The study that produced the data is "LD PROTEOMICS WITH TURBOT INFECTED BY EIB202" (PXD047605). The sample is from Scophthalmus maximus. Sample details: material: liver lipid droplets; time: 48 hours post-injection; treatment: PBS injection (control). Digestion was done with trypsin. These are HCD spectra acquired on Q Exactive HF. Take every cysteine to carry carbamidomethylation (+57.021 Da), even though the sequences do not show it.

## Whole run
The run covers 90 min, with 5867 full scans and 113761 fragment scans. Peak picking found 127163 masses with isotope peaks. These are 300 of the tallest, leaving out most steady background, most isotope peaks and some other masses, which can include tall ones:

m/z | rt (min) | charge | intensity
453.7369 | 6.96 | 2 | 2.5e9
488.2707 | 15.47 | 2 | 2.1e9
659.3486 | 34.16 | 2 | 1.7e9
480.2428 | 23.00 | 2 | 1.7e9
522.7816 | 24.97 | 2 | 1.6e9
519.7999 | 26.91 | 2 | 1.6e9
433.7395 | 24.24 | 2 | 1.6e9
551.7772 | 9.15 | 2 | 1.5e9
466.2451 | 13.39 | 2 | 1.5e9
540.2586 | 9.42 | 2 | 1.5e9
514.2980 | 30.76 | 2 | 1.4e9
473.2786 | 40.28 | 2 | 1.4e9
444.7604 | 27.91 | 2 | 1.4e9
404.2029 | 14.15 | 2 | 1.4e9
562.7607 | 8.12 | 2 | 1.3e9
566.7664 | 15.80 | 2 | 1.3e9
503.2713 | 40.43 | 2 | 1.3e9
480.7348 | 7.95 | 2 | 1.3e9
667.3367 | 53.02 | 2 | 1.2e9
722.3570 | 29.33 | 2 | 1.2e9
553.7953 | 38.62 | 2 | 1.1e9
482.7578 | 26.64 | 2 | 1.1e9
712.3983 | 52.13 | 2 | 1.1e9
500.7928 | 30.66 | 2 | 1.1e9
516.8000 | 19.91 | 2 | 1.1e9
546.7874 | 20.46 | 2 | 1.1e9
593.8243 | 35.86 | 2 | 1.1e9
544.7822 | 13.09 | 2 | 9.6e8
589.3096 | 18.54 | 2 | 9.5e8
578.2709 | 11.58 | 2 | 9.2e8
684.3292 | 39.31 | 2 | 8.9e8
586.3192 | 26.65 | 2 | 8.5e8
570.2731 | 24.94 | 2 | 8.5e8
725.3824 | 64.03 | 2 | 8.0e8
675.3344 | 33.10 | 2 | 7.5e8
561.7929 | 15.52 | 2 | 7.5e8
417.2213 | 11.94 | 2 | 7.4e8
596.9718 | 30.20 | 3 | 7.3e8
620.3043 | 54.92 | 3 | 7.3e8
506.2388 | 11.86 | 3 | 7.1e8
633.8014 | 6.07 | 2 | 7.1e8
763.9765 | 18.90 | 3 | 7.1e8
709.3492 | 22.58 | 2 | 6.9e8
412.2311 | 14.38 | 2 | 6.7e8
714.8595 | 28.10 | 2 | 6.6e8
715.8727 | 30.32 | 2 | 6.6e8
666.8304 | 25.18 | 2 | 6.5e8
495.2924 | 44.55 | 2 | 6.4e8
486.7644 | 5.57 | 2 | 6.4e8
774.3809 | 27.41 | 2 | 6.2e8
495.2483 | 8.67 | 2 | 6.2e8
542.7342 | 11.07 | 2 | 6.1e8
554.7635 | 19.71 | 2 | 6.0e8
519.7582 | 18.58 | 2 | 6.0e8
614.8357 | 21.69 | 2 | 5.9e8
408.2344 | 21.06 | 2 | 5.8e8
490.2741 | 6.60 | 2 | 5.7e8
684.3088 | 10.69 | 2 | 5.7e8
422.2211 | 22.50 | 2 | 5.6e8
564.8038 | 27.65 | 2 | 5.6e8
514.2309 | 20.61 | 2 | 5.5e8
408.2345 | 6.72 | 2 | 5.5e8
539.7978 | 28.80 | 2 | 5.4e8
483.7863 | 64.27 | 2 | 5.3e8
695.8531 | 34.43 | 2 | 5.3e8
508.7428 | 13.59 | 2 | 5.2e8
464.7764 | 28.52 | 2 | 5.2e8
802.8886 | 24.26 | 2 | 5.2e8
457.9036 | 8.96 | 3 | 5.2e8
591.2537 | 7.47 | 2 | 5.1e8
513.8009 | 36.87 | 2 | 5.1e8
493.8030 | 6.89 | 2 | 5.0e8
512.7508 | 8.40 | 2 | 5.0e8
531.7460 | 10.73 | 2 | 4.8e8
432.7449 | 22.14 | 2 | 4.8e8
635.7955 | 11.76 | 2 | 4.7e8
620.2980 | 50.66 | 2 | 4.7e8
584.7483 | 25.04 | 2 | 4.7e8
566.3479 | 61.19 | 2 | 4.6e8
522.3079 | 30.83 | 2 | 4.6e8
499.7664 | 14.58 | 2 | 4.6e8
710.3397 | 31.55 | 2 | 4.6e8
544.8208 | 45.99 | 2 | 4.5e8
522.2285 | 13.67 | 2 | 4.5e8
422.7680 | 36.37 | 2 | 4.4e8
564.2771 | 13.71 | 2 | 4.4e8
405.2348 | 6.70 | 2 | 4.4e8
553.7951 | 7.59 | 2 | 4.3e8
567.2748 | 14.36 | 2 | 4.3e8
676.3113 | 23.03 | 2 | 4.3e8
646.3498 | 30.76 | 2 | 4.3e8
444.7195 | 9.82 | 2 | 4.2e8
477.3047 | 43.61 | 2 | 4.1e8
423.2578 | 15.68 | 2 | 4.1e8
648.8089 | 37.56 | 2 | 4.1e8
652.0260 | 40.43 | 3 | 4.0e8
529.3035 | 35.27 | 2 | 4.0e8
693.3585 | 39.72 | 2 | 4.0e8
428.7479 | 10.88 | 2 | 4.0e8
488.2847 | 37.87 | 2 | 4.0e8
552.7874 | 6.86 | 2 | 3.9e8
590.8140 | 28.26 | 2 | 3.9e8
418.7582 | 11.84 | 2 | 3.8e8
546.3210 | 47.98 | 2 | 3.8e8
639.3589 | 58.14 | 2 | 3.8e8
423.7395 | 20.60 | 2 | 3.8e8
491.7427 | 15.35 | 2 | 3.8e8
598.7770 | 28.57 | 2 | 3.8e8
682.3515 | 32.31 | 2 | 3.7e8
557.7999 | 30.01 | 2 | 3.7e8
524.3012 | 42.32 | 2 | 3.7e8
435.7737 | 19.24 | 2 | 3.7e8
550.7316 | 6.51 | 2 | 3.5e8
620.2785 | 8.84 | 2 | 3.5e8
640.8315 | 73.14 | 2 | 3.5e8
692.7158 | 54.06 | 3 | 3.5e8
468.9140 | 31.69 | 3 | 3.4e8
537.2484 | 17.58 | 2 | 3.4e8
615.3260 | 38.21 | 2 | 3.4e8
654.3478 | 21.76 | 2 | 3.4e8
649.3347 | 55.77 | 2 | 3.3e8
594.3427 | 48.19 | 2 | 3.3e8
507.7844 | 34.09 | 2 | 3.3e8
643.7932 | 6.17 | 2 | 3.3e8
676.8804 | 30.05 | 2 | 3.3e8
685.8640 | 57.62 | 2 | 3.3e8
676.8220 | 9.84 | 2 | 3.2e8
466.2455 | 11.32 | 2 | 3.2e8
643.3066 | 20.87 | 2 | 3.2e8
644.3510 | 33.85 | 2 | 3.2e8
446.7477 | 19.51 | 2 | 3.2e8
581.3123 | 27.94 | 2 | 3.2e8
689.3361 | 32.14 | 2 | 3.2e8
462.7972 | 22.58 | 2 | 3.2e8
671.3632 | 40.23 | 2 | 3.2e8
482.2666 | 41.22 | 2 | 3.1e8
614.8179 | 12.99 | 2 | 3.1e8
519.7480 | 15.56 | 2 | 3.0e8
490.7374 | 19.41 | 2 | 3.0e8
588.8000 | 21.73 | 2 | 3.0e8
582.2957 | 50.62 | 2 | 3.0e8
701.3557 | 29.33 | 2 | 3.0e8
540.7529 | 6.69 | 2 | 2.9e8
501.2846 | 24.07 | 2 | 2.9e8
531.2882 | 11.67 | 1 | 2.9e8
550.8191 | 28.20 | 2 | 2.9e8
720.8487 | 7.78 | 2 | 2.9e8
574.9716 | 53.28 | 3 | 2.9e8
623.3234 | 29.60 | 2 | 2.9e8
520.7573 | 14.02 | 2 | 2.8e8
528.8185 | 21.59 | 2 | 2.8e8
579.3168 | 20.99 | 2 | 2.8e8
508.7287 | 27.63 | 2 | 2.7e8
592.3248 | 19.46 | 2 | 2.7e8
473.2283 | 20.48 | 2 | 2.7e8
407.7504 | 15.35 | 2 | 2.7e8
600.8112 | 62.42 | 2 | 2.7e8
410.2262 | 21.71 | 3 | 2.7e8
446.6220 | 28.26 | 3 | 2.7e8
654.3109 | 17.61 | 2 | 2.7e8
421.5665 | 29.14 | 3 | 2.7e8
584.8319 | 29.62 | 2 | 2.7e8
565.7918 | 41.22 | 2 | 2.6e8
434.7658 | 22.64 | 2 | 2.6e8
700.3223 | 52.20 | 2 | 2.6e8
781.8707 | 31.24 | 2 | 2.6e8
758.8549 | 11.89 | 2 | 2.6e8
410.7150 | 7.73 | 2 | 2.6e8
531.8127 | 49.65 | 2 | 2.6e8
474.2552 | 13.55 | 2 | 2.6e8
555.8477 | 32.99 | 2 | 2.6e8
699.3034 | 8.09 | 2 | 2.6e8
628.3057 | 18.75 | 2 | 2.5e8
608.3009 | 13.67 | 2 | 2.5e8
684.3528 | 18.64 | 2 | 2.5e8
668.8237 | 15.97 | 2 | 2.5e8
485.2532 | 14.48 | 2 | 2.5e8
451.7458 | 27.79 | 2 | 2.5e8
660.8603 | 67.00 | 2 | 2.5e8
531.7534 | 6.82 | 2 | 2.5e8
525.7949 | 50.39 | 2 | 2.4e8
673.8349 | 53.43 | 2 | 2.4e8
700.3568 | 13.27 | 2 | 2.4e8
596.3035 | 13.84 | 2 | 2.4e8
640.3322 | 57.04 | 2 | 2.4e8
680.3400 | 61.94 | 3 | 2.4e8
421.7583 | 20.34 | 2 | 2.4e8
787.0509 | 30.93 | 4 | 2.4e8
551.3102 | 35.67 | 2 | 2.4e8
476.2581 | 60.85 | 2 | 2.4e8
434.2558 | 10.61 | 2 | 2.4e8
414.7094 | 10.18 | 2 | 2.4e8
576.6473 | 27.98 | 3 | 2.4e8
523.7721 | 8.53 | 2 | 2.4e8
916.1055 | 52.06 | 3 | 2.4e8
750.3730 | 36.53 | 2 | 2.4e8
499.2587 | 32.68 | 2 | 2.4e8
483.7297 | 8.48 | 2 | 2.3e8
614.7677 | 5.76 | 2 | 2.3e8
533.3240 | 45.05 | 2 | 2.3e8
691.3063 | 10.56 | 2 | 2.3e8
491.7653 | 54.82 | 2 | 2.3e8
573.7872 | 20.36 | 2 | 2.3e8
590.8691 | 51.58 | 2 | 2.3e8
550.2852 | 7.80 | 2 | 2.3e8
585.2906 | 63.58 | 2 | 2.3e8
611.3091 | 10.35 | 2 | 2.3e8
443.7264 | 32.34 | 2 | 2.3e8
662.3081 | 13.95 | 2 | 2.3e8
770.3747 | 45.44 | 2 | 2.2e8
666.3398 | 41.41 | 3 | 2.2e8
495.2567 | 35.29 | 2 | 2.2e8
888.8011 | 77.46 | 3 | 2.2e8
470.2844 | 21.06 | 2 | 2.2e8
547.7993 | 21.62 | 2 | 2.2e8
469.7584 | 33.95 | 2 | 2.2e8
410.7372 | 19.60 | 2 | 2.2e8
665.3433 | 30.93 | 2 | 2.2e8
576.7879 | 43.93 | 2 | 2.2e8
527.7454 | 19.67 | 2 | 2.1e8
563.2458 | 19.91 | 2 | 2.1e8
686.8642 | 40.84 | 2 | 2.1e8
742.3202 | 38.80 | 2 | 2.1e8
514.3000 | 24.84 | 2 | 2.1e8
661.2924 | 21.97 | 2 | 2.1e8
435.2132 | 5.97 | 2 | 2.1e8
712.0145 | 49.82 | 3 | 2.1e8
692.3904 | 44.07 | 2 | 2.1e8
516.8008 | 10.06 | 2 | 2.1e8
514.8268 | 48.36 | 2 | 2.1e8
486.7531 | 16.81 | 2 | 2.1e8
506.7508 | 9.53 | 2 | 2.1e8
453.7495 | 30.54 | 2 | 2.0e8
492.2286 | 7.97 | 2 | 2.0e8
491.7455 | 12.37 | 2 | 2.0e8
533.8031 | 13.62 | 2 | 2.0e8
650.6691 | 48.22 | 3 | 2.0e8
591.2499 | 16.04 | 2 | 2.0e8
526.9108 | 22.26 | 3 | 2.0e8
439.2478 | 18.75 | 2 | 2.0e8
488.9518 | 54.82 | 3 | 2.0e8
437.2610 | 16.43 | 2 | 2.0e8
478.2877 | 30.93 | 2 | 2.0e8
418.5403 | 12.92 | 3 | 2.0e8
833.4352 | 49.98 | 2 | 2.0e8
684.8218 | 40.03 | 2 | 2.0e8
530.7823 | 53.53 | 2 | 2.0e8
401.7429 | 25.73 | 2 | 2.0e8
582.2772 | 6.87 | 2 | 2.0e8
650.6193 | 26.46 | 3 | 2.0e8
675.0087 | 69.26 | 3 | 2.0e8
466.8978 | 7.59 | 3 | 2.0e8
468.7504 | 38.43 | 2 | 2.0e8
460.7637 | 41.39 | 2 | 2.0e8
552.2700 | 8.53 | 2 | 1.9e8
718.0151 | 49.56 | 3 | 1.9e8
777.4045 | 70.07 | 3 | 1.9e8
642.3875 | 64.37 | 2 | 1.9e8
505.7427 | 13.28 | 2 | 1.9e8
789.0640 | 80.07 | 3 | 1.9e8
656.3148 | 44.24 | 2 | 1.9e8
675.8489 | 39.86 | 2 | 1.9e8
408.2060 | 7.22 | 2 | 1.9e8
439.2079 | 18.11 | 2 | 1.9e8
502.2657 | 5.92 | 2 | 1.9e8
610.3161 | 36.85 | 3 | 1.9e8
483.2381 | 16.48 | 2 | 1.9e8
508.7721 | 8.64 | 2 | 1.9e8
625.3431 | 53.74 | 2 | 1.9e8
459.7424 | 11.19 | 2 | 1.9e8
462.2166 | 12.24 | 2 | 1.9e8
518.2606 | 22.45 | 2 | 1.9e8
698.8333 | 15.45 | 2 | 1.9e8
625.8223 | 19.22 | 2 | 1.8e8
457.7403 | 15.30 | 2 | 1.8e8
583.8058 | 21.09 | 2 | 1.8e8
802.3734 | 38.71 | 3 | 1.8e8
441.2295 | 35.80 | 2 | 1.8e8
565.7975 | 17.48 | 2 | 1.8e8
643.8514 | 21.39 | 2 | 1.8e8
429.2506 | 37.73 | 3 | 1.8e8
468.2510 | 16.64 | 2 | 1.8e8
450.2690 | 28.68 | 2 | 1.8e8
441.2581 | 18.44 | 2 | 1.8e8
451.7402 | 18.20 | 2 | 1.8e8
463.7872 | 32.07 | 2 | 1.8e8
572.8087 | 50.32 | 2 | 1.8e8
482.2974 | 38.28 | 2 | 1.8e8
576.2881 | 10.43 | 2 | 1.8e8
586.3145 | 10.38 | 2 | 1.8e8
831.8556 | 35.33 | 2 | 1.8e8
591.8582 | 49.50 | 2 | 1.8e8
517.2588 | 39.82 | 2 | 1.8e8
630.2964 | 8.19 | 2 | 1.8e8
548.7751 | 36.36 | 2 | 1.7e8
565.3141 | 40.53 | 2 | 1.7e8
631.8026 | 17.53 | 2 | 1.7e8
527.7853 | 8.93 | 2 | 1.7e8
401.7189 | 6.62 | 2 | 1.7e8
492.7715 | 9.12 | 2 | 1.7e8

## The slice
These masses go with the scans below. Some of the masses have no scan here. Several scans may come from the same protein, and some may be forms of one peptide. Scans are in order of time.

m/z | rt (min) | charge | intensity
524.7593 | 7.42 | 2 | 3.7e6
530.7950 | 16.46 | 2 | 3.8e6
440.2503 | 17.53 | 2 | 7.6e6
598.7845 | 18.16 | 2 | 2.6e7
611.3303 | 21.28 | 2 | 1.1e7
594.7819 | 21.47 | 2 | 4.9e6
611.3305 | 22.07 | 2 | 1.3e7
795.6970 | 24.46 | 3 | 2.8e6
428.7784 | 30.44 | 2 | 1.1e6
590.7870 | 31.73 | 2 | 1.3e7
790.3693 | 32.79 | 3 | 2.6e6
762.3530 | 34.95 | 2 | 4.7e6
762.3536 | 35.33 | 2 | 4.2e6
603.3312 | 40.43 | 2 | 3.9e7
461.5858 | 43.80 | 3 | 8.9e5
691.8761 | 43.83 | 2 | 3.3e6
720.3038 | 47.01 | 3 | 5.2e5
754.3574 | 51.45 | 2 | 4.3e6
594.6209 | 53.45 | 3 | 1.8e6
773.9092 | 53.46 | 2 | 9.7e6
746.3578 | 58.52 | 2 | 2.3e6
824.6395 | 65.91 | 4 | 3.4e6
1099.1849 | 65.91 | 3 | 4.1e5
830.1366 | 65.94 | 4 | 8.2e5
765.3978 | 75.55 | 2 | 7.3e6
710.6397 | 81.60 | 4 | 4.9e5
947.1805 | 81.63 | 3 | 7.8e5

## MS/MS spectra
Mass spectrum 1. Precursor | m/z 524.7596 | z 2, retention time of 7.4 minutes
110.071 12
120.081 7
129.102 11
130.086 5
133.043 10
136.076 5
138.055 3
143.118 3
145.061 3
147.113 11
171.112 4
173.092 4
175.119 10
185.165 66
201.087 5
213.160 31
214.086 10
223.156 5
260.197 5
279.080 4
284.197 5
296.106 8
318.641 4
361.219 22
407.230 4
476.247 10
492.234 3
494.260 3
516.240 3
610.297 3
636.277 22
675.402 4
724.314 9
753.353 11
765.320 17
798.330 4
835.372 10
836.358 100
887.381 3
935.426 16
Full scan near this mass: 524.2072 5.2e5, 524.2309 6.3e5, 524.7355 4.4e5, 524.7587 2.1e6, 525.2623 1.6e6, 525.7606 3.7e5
Sequence: IVAECN(+0.98)SVR
Assignment confidence: 99%
Source protein: Catenin alpha-1 (F2P81_007763, A0A6A4T5F9)
Fragment matches:
| m/z | ion |
|---|---|
| 175.119 | y1 |
| 361.219 | y3 |
| 476.247 | y4 |
| 636.277 | y5 |
| 318.641 | y5^2 |
| 765.320 | y6 |
| 836.358 | y7 |
| 935.426 | y8 |
| 213.160 | b2 |
| 284.197 | b3 |
| 185.165 | a2 |
| 516.240 | parent-NH3^2 |
| 143.118 | int. VA-CO |
| 171.112 | int. VA |
| 173.092 | int. AE-CO |
| 201.087 | int. AE |
| 133.043 | immonium C(cam) |

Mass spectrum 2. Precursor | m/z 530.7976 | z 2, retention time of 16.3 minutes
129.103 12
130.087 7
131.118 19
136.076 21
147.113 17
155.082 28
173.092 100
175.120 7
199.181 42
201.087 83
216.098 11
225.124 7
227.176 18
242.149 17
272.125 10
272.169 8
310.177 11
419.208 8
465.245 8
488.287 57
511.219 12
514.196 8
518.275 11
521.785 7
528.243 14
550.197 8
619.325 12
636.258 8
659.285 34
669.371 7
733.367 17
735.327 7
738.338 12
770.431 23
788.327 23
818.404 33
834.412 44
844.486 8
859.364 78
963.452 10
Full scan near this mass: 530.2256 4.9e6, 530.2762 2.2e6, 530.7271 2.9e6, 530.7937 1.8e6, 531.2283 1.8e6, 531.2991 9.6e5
Sequence: LLTNTVM(+15.99)PR
Assignment confidence: 99%
Source protein: Catenin alpha-1 (F2P81_007763, A0A6A4T5F9)
Fragment matches:
| m/z | ion |
|---|---|
| 175.120 | y1 |
| 272.169 | y2 |
| 419.208 | y3 |
| 518.275 | y4 |
| 619.325 | y5 |
| 733.367 | y6 |
| 834.412 | y7 |
| 227.176 | b2 |
| 669.371 | y6-CH4SO |
| 465.245 | y8-H2O^2 |
| 199.181 | a2 |
| 521.785 | parent-H2O^2 |

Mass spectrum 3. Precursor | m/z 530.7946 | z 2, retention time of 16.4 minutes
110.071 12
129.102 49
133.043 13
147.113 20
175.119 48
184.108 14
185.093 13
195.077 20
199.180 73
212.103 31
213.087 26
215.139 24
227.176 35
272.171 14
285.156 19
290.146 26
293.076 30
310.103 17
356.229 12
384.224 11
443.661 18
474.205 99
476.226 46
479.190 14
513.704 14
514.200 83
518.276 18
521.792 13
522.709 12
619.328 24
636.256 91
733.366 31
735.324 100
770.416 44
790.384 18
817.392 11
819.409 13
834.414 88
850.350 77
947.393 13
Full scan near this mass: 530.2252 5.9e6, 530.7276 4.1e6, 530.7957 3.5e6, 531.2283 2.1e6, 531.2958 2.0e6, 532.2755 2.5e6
Same precursor as scan 2 and at about the same time. Recurring here: scan 2's b2, y1, y2, y4, y5, y6 and y7.
Sequence: LLTNTVM(+15.99)PR
Assignment confidence: 99%
Source protein: Catenin alpha-1 (F2P81_007763, A0A6A4T5F9)
Fragment matches:
| m/z | ion |
|---|---|
| 175.119 | y1 |
| 272.171 | y2 |
| 518.276 | y4 |
| 619.328 | y5 |
| 733.366 | y6 |
| 834.414 | y7 |
| 227.176 | b2 |
| 770.416 | y7-CH4SO |
| 817.392 | y7-NH3 |
| 199.180 | a2 |
| 521.792 | parent-H2O^2 |
Probably mixed in: NPDVCWDR (2+, m/z 531.23): b2 212.103, y2 290.146, y3 476.226, y4 636.256, y5 735.324, y6 850.350

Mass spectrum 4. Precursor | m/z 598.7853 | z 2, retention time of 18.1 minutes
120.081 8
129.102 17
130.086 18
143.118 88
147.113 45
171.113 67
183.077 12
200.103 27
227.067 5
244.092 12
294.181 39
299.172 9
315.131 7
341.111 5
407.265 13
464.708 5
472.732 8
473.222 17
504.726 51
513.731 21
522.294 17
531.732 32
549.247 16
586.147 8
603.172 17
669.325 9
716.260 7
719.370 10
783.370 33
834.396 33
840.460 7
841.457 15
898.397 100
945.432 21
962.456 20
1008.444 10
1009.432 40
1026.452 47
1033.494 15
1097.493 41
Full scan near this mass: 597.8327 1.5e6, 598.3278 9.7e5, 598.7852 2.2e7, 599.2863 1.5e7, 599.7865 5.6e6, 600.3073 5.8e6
Sequence: VAQDNM(+15.99)DLFK
Assignment confidence: 99%
Source protein: Catenin alpha-1 (F2P81_007763, A0A6A4T5F9)
Fragment matches:
| m/z | ion |
|---|---|
| 147.113 | y1 |
| 294.181 | y2 |
| 407.265 | y3 |
| 522.294 | y4 |
| 669.325 | y5 |
| 783.370 | y6 |
| 898.397 | y7 |
| 1026.452 | y8 |
| 513.731 | y8^2 |
| 1097.493 | y9 |
| 549.247 | y9^2 |
| 171.113 | b2 |
| 299.172 | b3 |
| 129.102 | y1-H2O |
| 130.086 | y1-NH3 |
| 719.370 | y6-CH4SO |
| 834.396 | y7-CH4SO |
| 962.456 | y8-CH4SO |
| 1008.444 | y8-H2O |
| 1009.432 | y8-NH3 |
| 504.726 | y8-H2O^2 |
| 1033.494 | y9-CH4SO |
| 143.118 | a2 |
| 200.103 | int. AQ |
| 244.092 | int. QD |
| 315.131 | int. AQD |
| 120.081 | immonium F |

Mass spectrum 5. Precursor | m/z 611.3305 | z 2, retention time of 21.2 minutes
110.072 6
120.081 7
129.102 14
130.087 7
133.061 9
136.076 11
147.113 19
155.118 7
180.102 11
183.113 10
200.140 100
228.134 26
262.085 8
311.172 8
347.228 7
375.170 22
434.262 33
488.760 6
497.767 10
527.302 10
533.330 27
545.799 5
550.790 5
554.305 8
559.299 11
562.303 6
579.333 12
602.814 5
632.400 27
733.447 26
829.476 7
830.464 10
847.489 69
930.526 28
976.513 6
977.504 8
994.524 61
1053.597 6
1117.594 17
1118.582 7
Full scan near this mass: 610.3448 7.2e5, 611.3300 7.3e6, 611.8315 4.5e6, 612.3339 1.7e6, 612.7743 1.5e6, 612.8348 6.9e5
Sequence: NLM(+15.99)NTVVSTVK
Assignment confidence: 99%
Source protein: Catenin alpha-1 (F2P81_007763, A0A6A4T5F9)
Fragment matches:
| m/z | ion |
|---|---|
| 147.113 | y1 |
| 347.228 | y3 |
| 434.262 | y4 |
| 533.330 | y5 |
| 632.400 | y6 |
| 733.447 | y7 |
| 847.489 | y8 |
| 994.524 | y9 |
| 497.767 | y9^2 |
| 554.305 | y10^2 |
| 228.134 | b2 |
| 375.170 | b3 |
| 129.102 | y1-H2O |
| 130.087 | y1-NH3 |
| 829.476 | y8-H2O |
| 830.464 | y8-NH3 |
| 930.526 | y9-CH4SO |
| 976.513 | y9-H2O |
| 977.504 | y9-NH3 |
| 488.760 | y9-H2O^2 |
| 545.799 | y10-NH3^2 |
| 311.172 | b3-CH4SO |
| 200.140 | a2 |
| 579.333 | parent-CH4SO^2 |
| 602.814 | parent-NH3^2 |
| 262.085 | int. M(+15.99)N |

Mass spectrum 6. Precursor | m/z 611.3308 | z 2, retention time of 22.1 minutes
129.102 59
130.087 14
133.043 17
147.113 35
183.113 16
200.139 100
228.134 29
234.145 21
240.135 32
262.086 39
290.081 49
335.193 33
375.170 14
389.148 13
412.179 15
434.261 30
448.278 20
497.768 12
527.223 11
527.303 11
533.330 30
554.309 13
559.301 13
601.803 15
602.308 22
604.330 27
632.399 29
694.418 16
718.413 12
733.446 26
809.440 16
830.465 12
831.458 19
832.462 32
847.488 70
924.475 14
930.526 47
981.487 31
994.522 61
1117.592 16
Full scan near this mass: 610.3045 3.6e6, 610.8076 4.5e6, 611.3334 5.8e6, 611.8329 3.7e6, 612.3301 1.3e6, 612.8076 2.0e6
Same precursor as scan 5. The peaks in common include that scan's y4, y5, y6, y7, y8, y9, y9^2 and y10^2.
Sequence: NLM(+15.99)NTVVSTVK
Assignment confidence: 99%
Source protein: Catenin alpha-1 (F2P81_007763, A0A6A4T5F9)
Fragment matches:
| m/z | ion |
|---|---|
| 147.113 | y1 |
| 434.261 | y4 |
| 533.330 | y5 |
| 632.399 | y6 |
| 733.446 | y7 |
| 847.488 | y8 |
| 994.522 | y9 |
| 497.768 | y9^2 |
| 554.309 | y10^2 |
| 228.134 | b2 |
| 375.170 | b3 |
| 129.102 | y1-H2O |
| 130.087 | y1-NH3 |
| 830.465 | y8-NH3 |
| 930.526 | y9-CH4SO |
| 200.139 | a2 |
| 262.086 | int. M(+15.99)N |

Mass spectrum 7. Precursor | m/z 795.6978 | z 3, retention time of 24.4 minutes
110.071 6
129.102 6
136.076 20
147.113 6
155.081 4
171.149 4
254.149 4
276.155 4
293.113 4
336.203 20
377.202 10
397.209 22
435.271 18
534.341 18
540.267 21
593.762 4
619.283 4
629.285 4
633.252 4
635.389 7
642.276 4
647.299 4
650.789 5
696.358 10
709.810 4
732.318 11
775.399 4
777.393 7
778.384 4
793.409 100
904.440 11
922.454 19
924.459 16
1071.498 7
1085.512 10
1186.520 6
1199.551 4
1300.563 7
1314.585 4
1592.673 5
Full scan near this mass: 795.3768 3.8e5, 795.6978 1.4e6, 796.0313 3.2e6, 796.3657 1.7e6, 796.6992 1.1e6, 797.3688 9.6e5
Sequence: VVHVVTCEM(+15.99)DNYEPGVYTEK
Assignment confidence: 99%
Source protein: Catenin alpha-1 (F2P81_007763, A0A6A4T5F9)
Fragment matches:
| m/z | ion |
|---|---|
| 147.113 | y1 |
| 276.155 | y2 |
| 377.202 | y3 |
| 540.267 | y4 |
| 696.358 | y6 |
| 793.409 | y7 |
| 397.209 | y7^2 |
| 922.454 | y8 |
| 1085.512 | y9 |
| 1199.551 | y10 |
| 1314.585 | y11 |
| 336.203 | b3 |
| 435.271 | b4 |
| 534.341 | b5 |
| 635.389 | b6 |
| 924.459 | b8 |
| 1071.498 | b9 |
| 1186.520 | b10 |
| 593.762 | b10^2 |
| 1300.563 | b11 |
| 650.789 | b11^2 |
| 732.318 | b12^2 |
| 1592.673 | b13 |
| 129.102 | y1-H2O |
| 775.399 | y7-H2O |
| 904.440 | y8-H2O |
| 642.276 | b11-NH3^2 |
| 171.149 | a2 |
| 155.081 | int. PG |
| 254.149 | int. PGV |
| 293.113 | int. YE |
| 647.299 | int. PGVYTE |
| 110.071 | immonium H |
| 136.076 | immonium Y |

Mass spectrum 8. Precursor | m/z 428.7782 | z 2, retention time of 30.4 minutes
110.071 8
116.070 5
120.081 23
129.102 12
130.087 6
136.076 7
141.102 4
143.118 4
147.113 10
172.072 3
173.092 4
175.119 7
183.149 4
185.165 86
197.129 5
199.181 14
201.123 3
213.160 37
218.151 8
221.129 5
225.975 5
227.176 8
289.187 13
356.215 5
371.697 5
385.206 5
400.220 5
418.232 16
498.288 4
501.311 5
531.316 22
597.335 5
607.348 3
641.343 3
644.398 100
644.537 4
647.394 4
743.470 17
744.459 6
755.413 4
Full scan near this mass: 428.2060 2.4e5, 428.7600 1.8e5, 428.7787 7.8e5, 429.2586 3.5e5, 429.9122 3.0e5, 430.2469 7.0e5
Sequence: LVLIEAAK
Assignment confidence: 99%
Source protein: Catenin alpha-1 (F2P81_007763, A0A6A4T5F9)
Fragment matches:
| m/z | ion |
|---|---|
| 147.113 | y1 |
| 218.151 | y2 |
| 289.187 | y3 |
| 418.232 | y4 |
| 531.316 | y5 |
| 644.398 | y6 |
| 743.470 | y7 |
| 213.160 | b2 |
| 129.102 | y1-H2O |
| 130.087 | y1-NH3 |
| 201.123 | y2-NH3 |
| 400.220 | y4-H2O |
| 185.165 | a2 |
| 199.181 | int. LI-CO |
| 227.176 | int. LI |
| 385.206 | int. IEAA |

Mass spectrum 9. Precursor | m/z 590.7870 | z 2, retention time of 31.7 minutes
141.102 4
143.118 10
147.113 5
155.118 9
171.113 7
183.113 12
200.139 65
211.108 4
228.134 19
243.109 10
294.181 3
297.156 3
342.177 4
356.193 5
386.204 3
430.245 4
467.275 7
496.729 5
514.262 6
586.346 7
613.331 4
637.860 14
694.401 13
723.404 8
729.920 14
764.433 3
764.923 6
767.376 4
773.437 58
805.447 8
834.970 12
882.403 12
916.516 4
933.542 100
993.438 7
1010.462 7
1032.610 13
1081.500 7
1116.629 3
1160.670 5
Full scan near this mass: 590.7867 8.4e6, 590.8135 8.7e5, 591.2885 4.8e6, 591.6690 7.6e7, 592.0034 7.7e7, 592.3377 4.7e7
Compared with scan 4, the neutral mass is about 16.00 Da lighter. Recurring here: scan 4's b2, y1 and y2. Moved by the same mass: scan 4's y6 to 767.376, y7 to 882.403, y8 to 1010.462, y9 to 1081.500.
Sequence: VAQDNMDLFK
Assignment confidence: 90%
Source protein: Catenin alpha-1 (F2P81_007763, A0A6A4T5F9)
Fragment matches:
| m/z | ion |
|---|---|
| 147.113 | y1 |
| 294.181 | y2 |
| 767.376 | y6 |
| 882.403 | y7 |
| 1010.462 | y8 |
| 1081.500 | y9 |
| 171.113 | b2 |
| 993.438 | y8-NH3 |
| 496.729 | y8-H2O^2 |
| 143.118 | a2 |
Probably mixed in: NLSAINQVPLHRPWK (3+, m/z 591.67): b2 228.134, b4 386.204, y3 430.245, y4 586.346, b6 613.331, y5 723.404, y7 933.542, y8 1032.610, y9 1160.670

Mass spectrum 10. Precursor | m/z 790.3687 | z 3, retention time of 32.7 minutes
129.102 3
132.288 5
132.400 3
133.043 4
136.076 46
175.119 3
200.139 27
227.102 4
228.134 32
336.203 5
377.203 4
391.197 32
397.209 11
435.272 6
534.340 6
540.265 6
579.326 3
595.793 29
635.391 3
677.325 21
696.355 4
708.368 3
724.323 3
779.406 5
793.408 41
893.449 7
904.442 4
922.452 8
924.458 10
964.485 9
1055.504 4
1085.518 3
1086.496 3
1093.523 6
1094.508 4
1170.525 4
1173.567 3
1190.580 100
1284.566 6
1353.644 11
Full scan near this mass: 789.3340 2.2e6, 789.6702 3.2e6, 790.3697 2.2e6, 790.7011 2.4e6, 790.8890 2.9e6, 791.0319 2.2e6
Relative to scan 7, this peptide measures about 15.99 Da lighter. The peaks in common include scan 7's b8, y3, y4, y6, y7, y7^2, y8 and y9. Moved by the same mass, divided by the ion's charge: scan 7's b9 to 1055.504, b10 to 1170.525, b11 to 1284.566, b12^2 to 724.323.
Sequence: VVHVVTCEMDNYEPGVYTEK
Assignment confidence: 99%
Source protein: Catenin alpha-1 (F2P81_007763, A0A6A4T5F9)
Fragment matches:
| m/z | ion |
|---|---|
| 377.203 | y3 |
| 540.265 | y4 |
| 696.355 | y6 |
| 793.408 | y7 |
| 397.209 | y7^2 |
| 922.452 | y8 |
| 1085.518 | y9 |
| 336.203 | b3 |
| 435.272 | b4 |
| 534.340 | b5 |
| 635.391 | b6 |
| 924.458 | b8 |
| 1055.504 | b9 |
| 1170.525 | b10 |
| 1284.566 | b11 |
| 724.323 | b12^2 |
| 129.102 | y1-H2O |
| 904.442 | y8-H2O |
| 133.043 | immonium C(cam) |
| 136.076 | immonium Y |
Probably mixed in: NLYPEANAEYLQR (2+, m/z 790.89): y1 175.119, b2 228.134, b3 391.197, y4 579.326, y5 708.368, y6 779.406, y7 893.449, y8 964.485, y9 1093.523, y10 1190.580, y11 1353.644

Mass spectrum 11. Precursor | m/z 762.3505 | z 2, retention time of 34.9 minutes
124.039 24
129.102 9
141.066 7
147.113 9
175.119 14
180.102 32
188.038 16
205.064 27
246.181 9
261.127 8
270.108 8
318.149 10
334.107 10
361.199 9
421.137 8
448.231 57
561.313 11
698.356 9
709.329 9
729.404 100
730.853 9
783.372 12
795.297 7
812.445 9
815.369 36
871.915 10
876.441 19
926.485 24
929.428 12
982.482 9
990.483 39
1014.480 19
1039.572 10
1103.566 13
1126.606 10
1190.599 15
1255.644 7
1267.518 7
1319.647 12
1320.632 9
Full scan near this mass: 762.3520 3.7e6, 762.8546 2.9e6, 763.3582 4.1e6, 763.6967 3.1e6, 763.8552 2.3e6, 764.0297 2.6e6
Sequence: GM(+15.99)ESLNM(+15.99)PAISWR
Assignment confidence: 99%
Source protein: Catenin alpha-1 (F2P81_007763, A0A6A4T5F9)
Fragment matches:
| m/z | ion |
|---|---|
| 175.119 | y1 |
| 361.199 | y2 |
| 448.231 | y3 |
| 561.313 | y4 |
| 729.404 | y6 |
| 876.441 | y7 |
| 990.483 | y8 |
| 1103.566 | y9 |
| 1190.599 | y10 |
| 1319.647 | y11 |
| 205.064 | b2 |
| 334.107 | b3 |
| 421.137 | b4 |
| 795.297 | b7 |
| 812.445 | y7-CH4SO |
| 926.485 | y8-CH4SO |
| 1039.572 | y9-CH4SO |
| 1126.606 | y10-CH4SO |
| 1255.644 | y11-CH4SO |
| 141.066 | b2-CH4SO |
| 270.108 | b3-CH4SO |

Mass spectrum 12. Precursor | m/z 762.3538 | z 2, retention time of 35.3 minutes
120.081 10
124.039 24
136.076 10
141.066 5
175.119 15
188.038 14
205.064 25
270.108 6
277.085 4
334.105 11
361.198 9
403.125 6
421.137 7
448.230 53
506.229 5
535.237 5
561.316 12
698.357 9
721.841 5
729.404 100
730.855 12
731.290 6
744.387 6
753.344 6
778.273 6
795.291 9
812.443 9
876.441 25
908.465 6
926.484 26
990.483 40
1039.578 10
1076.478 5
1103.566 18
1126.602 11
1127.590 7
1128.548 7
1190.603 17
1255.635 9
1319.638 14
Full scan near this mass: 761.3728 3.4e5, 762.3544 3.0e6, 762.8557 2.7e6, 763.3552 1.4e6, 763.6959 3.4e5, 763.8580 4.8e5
The same precursor as scan 11 and at about the same time. Recurring here: that scan's y3, y4, y6, y7, y8, y9, y10 and y11.
Sequence: GM(+15.99)ESLNM(+15.99)PAISWR
Assignment confidence: 99%
Source protein: Catenin alpha-1 (F2P81_007763, A0A6A4T5F9)
Fragment matches:
| m/z | ion |
|---|---|
| 175.119 | y1 |
| 361.198 | y2 |
| 448.230 | y3 |
| 561.316 | y4 |
| 729.404 | y6 |
| 876.441 | y7 |
| 990.483 | y8 |
| 1103.566 | y9 |
| 1190.603 | y10 |
| 1319.638 | y11 |
| 205.064 | b2 |
| 334.105 | b3 |
| 421.137 | b4 |
| 795.291 | b7 |
| 1076.478 | b10 |
| 812.443 | y7-CH4SO |
| 926.484 | y8-CH4SO |
| 1126.602 | y10-CH4SO |
| 1255.635 | y11-CH4SO |
| 141.066 | b2-CH4SO |
| 270.108 | b3-CH4SO |
| 403.125 | b4-H2O |
| 778.273 | b7-NH3 |
| 753.344 | parent-H2O^2 |
| 277.085 | int. M(+15.99)E |

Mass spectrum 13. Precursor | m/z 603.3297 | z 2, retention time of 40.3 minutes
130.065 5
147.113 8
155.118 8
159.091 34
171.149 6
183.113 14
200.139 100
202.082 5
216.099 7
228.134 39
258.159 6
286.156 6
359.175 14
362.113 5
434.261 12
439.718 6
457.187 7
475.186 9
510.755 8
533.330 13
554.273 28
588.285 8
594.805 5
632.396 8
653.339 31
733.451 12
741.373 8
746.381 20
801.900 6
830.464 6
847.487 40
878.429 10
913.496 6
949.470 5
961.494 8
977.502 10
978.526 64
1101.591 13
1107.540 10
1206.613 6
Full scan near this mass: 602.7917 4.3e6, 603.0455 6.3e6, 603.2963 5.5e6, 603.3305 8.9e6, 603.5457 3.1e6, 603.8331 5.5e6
Against scan 5, the neutral mass is about 16.00 Da lighter. Shared peaks include scan 5's b2, y1, y4, y5, y6, y7 and y8. Moved by the same mass: scan 5's b3 to 359.175, y9 to 978.526.
Sequence: NLMNTVVSTVK
Assignment confidence: 99%
Source protein: Catenin alpha-1 (F2P81_007763, A0A6A4T5F9)
Fragment matches:
| m/z | ion |
|---|---|
| 147.113 | y1 |
| 434.261 | y4 |
| 533.330 | y5 |
| 632.396 | y6 |
| 733.451 | y7 |
| 847.487 | y8 |
| 978.526 | y9 |
| 228.134 | b2 |
| 359.175 | b3 |
| 830.464 | y8-NH3 |
| 961.494 | y9-NH3 |
| 200.139 | a2 |
| 216.099 | int. NT |

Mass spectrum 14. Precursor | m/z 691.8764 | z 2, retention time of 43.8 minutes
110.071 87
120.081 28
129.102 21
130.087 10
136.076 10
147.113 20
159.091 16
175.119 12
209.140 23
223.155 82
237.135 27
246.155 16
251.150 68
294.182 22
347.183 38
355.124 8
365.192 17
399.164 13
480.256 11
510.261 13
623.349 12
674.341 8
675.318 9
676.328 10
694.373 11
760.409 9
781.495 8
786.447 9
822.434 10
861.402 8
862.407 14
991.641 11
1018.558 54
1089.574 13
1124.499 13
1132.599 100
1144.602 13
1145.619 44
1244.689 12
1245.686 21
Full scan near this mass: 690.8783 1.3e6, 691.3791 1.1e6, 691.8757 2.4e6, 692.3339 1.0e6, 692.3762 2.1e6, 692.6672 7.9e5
Sequence: HINPVQALSEFK
Assignment confidence: 99%
Source protein: Catenin alpha-1 (F2P81_007763, A0A6A4T5F9)
Fragment matches:
| m/z | ion |
|---|---|
| 147.113 | y1 |
| 294.182 | y2 |
| 510.261 | y4 |
| 694.373 | y6 |
| 822.434 | y7 |
| 1018.558 | y9 |
| 1132.599 | y10 |
| 1245.686 | y11 |
| 251.150 | b2 |
| 365.192 | b3 |
| 760.409 | b7 |
| 1089.574 | b10 |
| 129.102 | y1-H2O |
| 130.087 | y1-NH3 |
| 347.183 | b3-H2O |
| 223.155 | a2 |
| 110.071 | immonium H |
| 120.081 | immonium F |

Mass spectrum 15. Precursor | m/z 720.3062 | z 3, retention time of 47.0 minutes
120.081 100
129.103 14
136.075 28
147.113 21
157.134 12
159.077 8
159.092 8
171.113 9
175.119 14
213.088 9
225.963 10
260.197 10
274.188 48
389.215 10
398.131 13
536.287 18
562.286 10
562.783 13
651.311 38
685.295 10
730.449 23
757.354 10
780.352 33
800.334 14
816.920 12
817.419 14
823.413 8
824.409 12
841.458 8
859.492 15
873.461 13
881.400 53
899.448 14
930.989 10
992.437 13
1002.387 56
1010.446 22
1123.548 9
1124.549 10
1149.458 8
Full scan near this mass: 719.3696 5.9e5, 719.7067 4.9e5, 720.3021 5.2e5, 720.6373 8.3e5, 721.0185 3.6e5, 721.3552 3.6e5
Sequence: TPEELDDSDFETEDFDVR
Assignment confidence: 99%
Source protein: Catenin alpha-1 (F2P81_007763, A0A6A4T5F9)
Fragment matches:
| m/z | ion |
|---|---|
| 175.119 | y1 |
| 274.188 | y2 |
| 389.215 | y3 |
| 536.287 | y4 |
| 651.311 | y5 |
| 780.352 | y6 |
| 881.400 | y7 |
| 1010.446 | y8 |
| 800.334 | b7 |
| 1002.387 | b9 |
| 1149.458 | b10 |
| 992.437 | y8-H2O |
| 171.113 | a2 |
| 120.081 | immonium F |

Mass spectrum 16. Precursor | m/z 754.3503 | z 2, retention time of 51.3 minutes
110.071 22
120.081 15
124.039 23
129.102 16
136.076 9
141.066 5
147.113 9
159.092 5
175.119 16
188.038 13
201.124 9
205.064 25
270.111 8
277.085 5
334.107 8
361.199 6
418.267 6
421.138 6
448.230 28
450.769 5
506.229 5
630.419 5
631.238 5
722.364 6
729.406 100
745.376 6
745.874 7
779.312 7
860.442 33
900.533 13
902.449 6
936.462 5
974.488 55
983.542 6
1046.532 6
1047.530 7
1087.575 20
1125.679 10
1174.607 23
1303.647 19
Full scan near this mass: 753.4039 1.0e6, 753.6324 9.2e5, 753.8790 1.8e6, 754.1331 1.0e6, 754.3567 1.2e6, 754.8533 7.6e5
Compared with scan 11, this peptide measures about 16.00 Da lighter. Recurring here: that scan's b2, b3, b4, y1, y2, y3 and y6. Moved by the same mass: that scan's b7 to 779.312, y7 to 860.442, y8 to 974.488, y9 to 1087.575, y10 to 1174.607.
Sequence: GM(+15.99)ESLNMPAISWR
Assignment confidence: 90%
Source protein: Catenin alpha-1 (F2P81_007763, A0A6A4T5F9)
Fragment matches:
| m/z | ion |
|---|---|
| 175.119 | y1 |
| 361.199 | y2 |
| 448.230 | y3 |
| 729.406 | y6 |
| 860.442 | y7 |
| 974.488 | y8 |
| 1087.575 | y9 |
| 1174.607 | y10 |
| 1303.647 | y11 |
| 205.064 | b2 |
| 334.107 | b3 |
| 421.138 | b4 |
| 779.312 | b7 |
| 141.066 | b2-CH4SO |
| 270.111 | b3-CH4SO |
| 631.238 | b6-NH3 |
| 201.124 | int. SL |
| 277.085 | int. M(+15.99)E |
| 159.092 | immonium W |

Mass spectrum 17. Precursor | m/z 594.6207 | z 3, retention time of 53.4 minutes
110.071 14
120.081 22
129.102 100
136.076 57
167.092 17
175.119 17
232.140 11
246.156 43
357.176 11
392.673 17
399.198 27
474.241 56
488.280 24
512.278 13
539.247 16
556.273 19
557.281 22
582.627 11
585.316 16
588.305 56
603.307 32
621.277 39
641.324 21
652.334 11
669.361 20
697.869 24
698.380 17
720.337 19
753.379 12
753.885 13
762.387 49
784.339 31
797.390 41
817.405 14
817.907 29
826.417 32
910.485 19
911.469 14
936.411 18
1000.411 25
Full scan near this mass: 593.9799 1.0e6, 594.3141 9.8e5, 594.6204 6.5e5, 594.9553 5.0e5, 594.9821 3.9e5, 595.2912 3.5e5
Sequence: QALQDLLSEYM(+15.99)GNAGR
Assignment confidence: 99%
Source protein: Catenin alpha-1 (F2P81_007763, A0A6A4T5F9)
Fragment matches:
| m/z | ion |
|---|---|
| 175.119 | y1 |
| 232.140 | y2 |
| 474.241 | y5 |
| 621.277 | y6 |
| 784.339 | y7 |
| 392.673 | y7^2 |
| 1000.411 | y9 |
| 556.273 | b5 |
| 669.361 | b6 |
| 557.281 | y6-CH4SO |
| 720.337 | y7-CH4SO |
| 936.411 | y9-CH4SO |
| 539.247 | b5-NH3 |
| 652.334 | b6-NH3 |
| 357.176 | int. LQD |
| 136.076 | immonium Y |

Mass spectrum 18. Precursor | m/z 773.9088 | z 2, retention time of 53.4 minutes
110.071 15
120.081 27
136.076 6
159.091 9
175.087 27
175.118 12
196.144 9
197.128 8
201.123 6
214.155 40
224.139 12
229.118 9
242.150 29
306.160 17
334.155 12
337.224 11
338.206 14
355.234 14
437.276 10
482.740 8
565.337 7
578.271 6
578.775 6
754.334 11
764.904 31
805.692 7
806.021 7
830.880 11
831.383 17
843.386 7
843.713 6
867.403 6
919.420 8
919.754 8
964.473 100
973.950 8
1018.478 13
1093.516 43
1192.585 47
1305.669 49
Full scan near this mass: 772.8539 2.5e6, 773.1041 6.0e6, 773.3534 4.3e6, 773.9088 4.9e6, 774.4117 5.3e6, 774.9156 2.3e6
Sequence: QIIVEPLSFSEER
Assignment confidence: 99%
Source protein: Catenin alpha-1 (F2P81_007763, A0A6A4T5F9)
Fragment matches:
| m/z | ion |
|---|---|
| 175.118 | y1 |
| 754.334 | y6 |
| 964.473 | y8 |
| 482.740 | y8^2 |
| 1093.516 | y9 |
| 1192.585 | y10 |
| 1305.669 | y11 |
| 242.150 | b2 |
| 355.234 | b3 |
| 224.139 | b2-H2O |
| 337.224 | b3-H2O |
| 338.206 | b3-NH3 |
| 437.276 | b4-NH3 |
| 565.337 | b5-H2O |
| 214.155 | a2 |
| 764.904 | parent-H2O^2 |
| 201.123 | int. LS |
| 229.118 | int. VE |
| 120.081 | immonium F |

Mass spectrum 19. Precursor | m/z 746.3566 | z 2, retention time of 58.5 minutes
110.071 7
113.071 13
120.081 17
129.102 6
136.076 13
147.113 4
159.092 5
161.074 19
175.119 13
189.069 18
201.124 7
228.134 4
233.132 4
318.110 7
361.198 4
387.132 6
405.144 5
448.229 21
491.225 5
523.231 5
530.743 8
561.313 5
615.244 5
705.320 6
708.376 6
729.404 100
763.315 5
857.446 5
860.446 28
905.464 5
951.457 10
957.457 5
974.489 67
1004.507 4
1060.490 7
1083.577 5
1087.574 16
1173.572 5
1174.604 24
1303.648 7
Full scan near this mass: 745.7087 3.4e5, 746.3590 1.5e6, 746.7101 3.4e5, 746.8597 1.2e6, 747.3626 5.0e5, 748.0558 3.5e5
Relative to scan 16, the neutral mass is about 15.99 Da lighter. The peaks in common include that scan's y2, y3, y6, y7, y8, y9, y10 and y11. Moved by the same mass: scan 16's b4 to 405.144, b7 to 763.315.
Sequence: GMESLNMPAISWR
Assignment confidence: 99%
Source protein: Catenin alpha-1 (F2P81_007763, A0A6A4T5F9)
Fragment matches:
| m/z | ion |
|---|---|
| 175.119 | y1 |
| 361.198 | y2 |
| 448.229 | y3 |
| 561.313 | y4 |
| 729.404 | y6 |
| 860.446 | y7 |
| 974.489 | y8 |
| 1087.574 | y9 |
| 1174.604 | y10 |
| 1303.648 | y11 |
| 189.069 | b2 |
| 318.110 | b3 |
| 405.144 | b4 |
| 763.315 | b7 |
| 957.457 | y8-NH3 |
| 387.132 | b4-H2O |
| 615.244 | b6-NH3 |
| 161.074 | a2 |
| 201.124 | int. SL |
| 228.134 | int. LN |
| 159.092 | immonium W |

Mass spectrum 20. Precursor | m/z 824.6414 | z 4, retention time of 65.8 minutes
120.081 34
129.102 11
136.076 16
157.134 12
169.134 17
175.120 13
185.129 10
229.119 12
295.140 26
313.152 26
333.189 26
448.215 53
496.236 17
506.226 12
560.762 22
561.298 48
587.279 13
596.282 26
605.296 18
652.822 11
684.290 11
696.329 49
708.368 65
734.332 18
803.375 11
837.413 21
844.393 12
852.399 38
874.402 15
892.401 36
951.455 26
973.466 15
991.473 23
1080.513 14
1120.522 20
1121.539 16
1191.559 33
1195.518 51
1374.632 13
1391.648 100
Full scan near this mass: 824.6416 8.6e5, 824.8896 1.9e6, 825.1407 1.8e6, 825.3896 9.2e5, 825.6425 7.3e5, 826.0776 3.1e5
Sequence: FTEQVESAVEALSSNPSQPVDENEFIDASR
Assignment confidence: 90%
Source protein: Catenin alpha-1 (F2P81_007763, A0A6A4T5F9)
Fragment matches:
| m/z | ion |
|---|---|
| 175.120 | y1 |
| 333.189 | y3 |
| 448.215 | y4 |
| 561.298 | y5 |
| 708.368 | y6 |
| 837.413 | y7 |
| 951.455 | y8 |
| 1080.513 | y9 |
| 1195.518 | y10 |
| 696.329 | y12^2 |
| 852.399 | y15^2 |
| 506.226 | b4 |
| 605.296 | b5 |
| 734.332 | b6 |
| 892.401 | b8 |
| 991.473 | b9 |
| 1120.522 | b10 |
| 1191.559 | b11 |
| 1391.648 | b13 |
| 587.279 | b5-H2O |
| 874.402 | b8-H2O |
| 973.466 | b9-H2O |
| 1374.632 | b13-NH3 |
| 157.134 | int. AL-CO |
| 185.129 | int. AL |
| 229.119 | int. VE |
| 295.140 | int. PSQ-H2O |
| 313.152 | int. PSQ |
| 684.290 | int. PVDENE |
| 120.081 | immonium F |

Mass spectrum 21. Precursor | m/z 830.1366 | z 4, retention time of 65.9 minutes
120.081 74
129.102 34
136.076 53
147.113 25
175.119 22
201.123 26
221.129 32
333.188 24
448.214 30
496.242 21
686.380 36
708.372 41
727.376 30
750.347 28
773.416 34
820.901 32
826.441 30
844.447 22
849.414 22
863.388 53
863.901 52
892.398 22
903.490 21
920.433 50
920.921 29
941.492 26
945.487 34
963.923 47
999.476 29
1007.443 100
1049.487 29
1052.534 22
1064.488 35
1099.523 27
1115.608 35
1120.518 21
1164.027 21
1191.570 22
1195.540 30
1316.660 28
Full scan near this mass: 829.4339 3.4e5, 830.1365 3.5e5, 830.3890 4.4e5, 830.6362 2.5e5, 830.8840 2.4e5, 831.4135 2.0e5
Sequence: FTEQVESAVEALSSNPSQPVDENEFIDASR + a sodium ion in place of a proton (+21.982 Da) (site open)
Assignment confidence: 40%
Source protein: Catenin alpha-1 (F2P81_007763, A0A6A4T5F9), if the peptide is right
Fragment matches:
| m/z | ion |
|---|---|
| 175.119 | y1 |
| 333.188 | y3 |
| 448.214 | y4 |
| 708.372 | y6 |
| 863.388 | y15^2 |
| 963.923 | y17^2 |
| 1007.443 | y18^2 |
| 1099.523 | y20^2 |
| 1164.027 | y21^2 |
| 892.398 | b8 |
| 1120.518 | b10 |
| 1191.570 | b11 |
| 221.129 | a2 |
| 120.081 | immonium F |

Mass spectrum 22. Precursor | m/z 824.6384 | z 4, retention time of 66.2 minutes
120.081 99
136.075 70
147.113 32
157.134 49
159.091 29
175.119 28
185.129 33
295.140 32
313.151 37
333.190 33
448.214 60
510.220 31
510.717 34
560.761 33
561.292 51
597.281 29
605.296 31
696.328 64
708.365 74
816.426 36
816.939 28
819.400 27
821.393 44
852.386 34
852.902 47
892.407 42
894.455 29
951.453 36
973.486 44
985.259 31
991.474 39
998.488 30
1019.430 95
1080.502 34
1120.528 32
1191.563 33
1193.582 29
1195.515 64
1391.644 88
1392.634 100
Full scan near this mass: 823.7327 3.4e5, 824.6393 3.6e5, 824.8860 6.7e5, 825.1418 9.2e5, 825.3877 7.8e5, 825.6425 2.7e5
Same precursor as scan 20 and at about the same time. The peaks in common include that scan's y4, y5, y6, y8, y9, y10, y12^2 and y15^2.
Sequence: FTEQVESAVEALSSNPSQPVDENEFIDASR
Assignment confidence: 99%
Source protein: Catenin alpha-1 (F2P81_007763, A0A6A4T5F9)
Fragment matches:
| m/z | ion |
|---|---|
| 175.119 | y1 |
| 333.190 | y3 |
| 448.214 | y4 |
| 561.292 | y5 |
| 708.365 | y6 |
| 951.453 | y8 |
| 1080.502 | y9 |
| 1195.515 | y10 |
| 696.328 | y12^2 |
| 852.386 | y15^2 |
| 605.296 | b5 |
| 892.407 | b8 |
| 991.474 | b9 |
| 1120.528 | b10 |
| 1191.563 | b11 |
| 1391.644 | b13 |
| 819.400 | y7-H2O |
| 1193.582 | y22-H2O^2 |
| 157.134 | int. AL-CO |
| 185.129 | int. AL |
| 295.140 | int. PSQ-H2O |
| 313.151 | int. PSQ |
| 120.081 | immonium F |

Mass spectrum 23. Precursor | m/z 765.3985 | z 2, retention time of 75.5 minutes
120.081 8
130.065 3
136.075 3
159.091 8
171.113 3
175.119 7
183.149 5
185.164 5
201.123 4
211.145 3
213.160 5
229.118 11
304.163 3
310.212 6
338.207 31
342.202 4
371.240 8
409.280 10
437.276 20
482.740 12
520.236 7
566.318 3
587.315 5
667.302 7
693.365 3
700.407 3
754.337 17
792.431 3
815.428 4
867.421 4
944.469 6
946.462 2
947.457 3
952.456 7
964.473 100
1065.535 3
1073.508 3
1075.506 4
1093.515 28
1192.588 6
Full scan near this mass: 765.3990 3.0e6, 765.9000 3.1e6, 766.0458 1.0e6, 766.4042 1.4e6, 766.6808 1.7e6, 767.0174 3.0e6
Against scan 18, this peptide measures about 17.02 Da lighter. Shared peaks include scan 18's y1, y6, y8, y8^2, y9 and y10. Moved by the same mass: scan 18's b3 to 338.207.
Sequence: (-17.03)-QIIVEPLSFSEER
Assignment confidence: 99%
Source protein: Catenin alpha-1 (F2P81_007763, A0A6A4T5F9)
Fragment matches:
| m/z | ion |
|---|---|
| 175.119 | y1 |
| 304.163 | y2 |
| 520.236 | y4 |
| 667.302 | y5 |
| 754.337 | y6 |
| 867.421 | y7 |
| 964.473 | y8 |
| 482.740 | y8^2 |
| 1093.515 | y9 |
| 1192.588 | y10 |
| 338.207 | b3 |
| 437.276 | b4 |
| 566.318 | b5 |
| 946.462 | y8-H2O |
| 1075.506 | y9-H2O |
| 310.212 | a3 |
| 409.280 | a4 |
| 183.149 | int. PL-CO |
| 185.164 | int. IV-CO |
| 201.123 | int. LS |
| 211.145 | int. PL |
| 213.160 | int. IV |
| 229.118 | int. VE |
| 342.202 | int. IVE |
| 120.081 | immonium F |
| 947.457 | y8-H2O M+1 |

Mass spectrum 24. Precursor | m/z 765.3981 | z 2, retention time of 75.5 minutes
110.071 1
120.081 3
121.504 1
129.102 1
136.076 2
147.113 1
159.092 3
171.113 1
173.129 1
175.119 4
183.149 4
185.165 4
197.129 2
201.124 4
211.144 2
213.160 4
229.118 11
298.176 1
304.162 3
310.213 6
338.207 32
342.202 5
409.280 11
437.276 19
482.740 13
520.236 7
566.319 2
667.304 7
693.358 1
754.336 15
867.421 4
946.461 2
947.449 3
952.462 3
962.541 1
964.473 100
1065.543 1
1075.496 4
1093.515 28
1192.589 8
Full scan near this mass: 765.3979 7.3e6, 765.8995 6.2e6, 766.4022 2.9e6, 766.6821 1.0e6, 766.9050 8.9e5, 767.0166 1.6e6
Same precursor as scan 23 and at about the same time. Shared peaks include that scan's y4, y5, y6, y7, y8, y8^2, y9 and y10.
Sequence: (-17.03)-QIIVEPLSFSEER
Assignment confidence: 99%
Source protein: Catenin alpha-1 (F2P81_007763, A0A6A4T5F9)
Fragment matches:
| m/z | ion |
|---|---|
| 175.119 | y1 |
| 304.162 | y2 |
| 520.236 | y4 |
| 667.304 | y5 |
| 754.336 | y6 |
| 867.421 | y7 |
| 964.473 | y8 |
| 482.740 | y8^2 |
| 1093.515 | y9 |
| 1192.589 | y10 |
| 338.207 | b3 |
| 437.276 | b4 |
| 566.319 | b5 |
| 946.461 | y8-H2O |
| 947.449 | y8-NH3 |
| 1075.496 | y9-H2O |
| 197.129 | a2 |
| 310.213 | a3 |
| 409.280 | a4 |
| 173.129 | int. LS-CO |
| 183.149 | int. PL-CO |
| 185.165 | int. IV-CO |
| 201.124 | int. LS |
| 211.144 | int. PL |
| 213.160 | int. IV |
| 229.118 | int. VE |
| 298.176 | int. PLS |
| 342.202 | int. IVE |
| 120.081 | immonium F |

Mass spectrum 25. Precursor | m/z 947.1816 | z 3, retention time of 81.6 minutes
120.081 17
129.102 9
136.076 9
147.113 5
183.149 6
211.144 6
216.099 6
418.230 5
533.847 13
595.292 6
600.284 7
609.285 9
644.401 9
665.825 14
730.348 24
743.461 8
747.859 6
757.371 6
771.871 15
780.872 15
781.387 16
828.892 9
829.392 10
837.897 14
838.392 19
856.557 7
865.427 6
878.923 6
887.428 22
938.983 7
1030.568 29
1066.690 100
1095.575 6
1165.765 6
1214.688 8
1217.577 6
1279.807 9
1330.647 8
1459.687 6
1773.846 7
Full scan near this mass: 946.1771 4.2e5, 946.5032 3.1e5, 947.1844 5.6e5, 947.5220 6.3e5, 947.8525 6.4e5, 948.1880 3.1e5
Against scan 8, this peptide measures about 1982.98 Da heavier. The peaks in common include that scan's y1, y4, y6 and y7.
Sequence: KAVMDHVSDSFLETNVPLLVLIEAAK
Assignment confidence: 90%
Source protein: Catenin alpha-1 (F2P81_007763, A0A6A4T5F9)
Fragment matches:
| m/z | ion |
|---|---|
| 147.113 | y1 |
| 418.230 | y4 |
| 644.401 | y6 |
| 743.461 | y7 |
| 856.557 | y8 |
| 1066.690 | y10 |
| 533.847 | y10^2 |
| 1165.765 | y11 |
| 1279.807 | y12 |
| 1217.577 | b11 |
| 609.285 | b11^2 |
| 1330.647 | b12 |
| 665.825 | b12^2 |
| 1459.687 | b13 |
| 730.348 | b13^2 |
| 780.872 | b14^2 |
| 837.897 | b15^2 |
| 1773.846 | b16 |
| 887.428 | b16^2 |
| 129.102 | y1-H2O |
| 600.284 | b11-H2O^2 |
| 771.871 | b14-H2O^2 |
| 828.892 | b15-H2O^2 |
| 829.392 | b15-NH3^2 |
| 878.923 | b16-NH3^2 |
| 183.149 | int. PL-CO |
| 211.144 | int. PL |
| 216.099 | int. TN |
| 120.081 | immonium F |
| 838.392 | b15^2 M+1 |

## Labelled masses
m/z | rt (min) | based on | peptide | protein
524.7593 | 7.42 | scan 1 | IVAECN(+0.98)SVR | Catenin alpha-1 (A0A6A4T5F9)
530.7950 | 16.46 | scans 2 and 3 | LLTNTVM(+15.99)PR | Catenin alpha-1 (A0A6A4T5F9)
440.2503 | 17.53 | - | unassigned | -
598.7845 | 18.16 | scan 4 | VAQDNM(+15.99)DLFK | Catenin alpha-1 (A0A6A4T5F9)
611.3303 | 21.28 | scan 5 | NLM(+15.99)NTVVSTVK | Catenin alpha-1 (A0A6A4T5F9)
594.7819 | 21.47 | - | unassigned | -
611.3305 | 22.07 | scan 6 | NLM(+15.99)NTVVSTVK | Catenin alpha-1 (A0A6A4T5F9)
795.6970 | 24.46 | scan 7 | VVHVVTCEM(+15.99)DNYEPGVYTEK | Catenin alpha-1 (A0A6A4T5F9)
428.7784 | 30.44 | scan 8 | LVLIEAAK | Catenin alpha-1 (A0A6A4T5F9)
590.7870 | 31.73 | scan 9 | VAQDNMDLFK | Catenin alpha-1 (A0A6A4T5F9)
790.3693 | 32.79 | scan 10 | VVHVVTCEMDNYEPGVYTEK | Catenin alpha-1 (A0A6A4T5F9)
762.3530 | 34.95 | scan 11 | GM(+15.99)ESLNM(+15.99)PAISWR | Catenin alpha-1 (A0A6A4T5F9)
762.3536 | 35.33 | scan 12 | GM(+15.99)ESLNM(+15.99)PAISWR | Catenin alpha-1 (A0A6A4T5F9)
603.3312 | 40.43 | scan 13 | NLMNTVVSTVK | Catenin alpha-1 (A0A6A4T5F9)
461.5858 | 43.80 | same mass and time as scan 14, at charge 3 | HINPVQALSEFK | Catenin alpha-1 (A0A6A4T5F9)
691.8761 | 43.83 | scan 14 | HINPVQALSEFK | Catenin alpha-1 (A0A6A4T5F9)
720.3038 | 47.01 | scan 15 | TPEELDDSDFETEDFDVR | Catenin alpha-1 (A0A6A4T5F9)
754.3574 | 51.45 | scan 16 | GM(+15.99)ESLNMPAISWR | Catenin alpha-1 (A0A6A4T5F9)
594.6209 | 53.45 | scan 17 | QALQDLLSEYM(+15.99)GNAGR | Catenin alpha-1 (A0A6A4T5F9)
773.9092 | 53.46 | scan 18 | QIIVEPLSFSEER | Catenin alpha-1 (A0A6A4T5F9)
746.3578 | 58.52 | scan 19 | GMESLNMPAISWR | Catenin alpha-1 (A0A6A4T5F9)
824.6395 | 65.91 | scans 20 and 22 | FTEQVESAVEALSSNPSQPVDENEFIDASR | Catenin alpha-1 (A0A6A4T5F9)
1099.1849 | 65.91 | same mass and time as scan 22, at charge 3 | FTEQVESAVEALSSNPSQPVDENEFIDASR | Catenin alpha-1 (A0A6A4T5F9)
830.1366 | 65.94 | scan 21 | FTEQVESAVEALSSNPSQPVDENEFIDASR and a sodium ion in place of a proton (+21.982 Da), position not fixed by the fragments (only a guess) | Catenin alpha-1 (A0A6A4T5F9), if the peptide is right
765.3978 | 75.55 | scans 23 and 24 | (-17.03)-QIIVEPLSFSEER | Catenin alpha-1 (A0A6A4T5F9)
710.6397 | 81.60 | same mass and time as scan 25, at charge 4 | KAVMDHVSDSFLETNVPLLVLIEAAK | Catenin alpha-1 (A0A6A4T5F9)
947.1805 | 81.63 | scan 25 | KAVMDHVSDSFLETNVPLLVLIEAAK | Catenin alpha-1 (A0A6A4T5F9)

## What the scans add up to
- Scans 1, 2, 3, 4, 5, 6, 7, 8, 9, 10, 11, 12, 13, 14, 15, 16, 17, 18, 19, 20, 22, 23, 24 and 25: 13 peptides of Catenin alpha-1 (F2P81_007763, A0A6A4T5F9). These scans cover residues 324-336, 369-393, 420-445, 515-524, 588-607, 614-652, 670-687, 860-870, 884-896 and 927-938 of its 943 residues. Scan 21 may belong here too.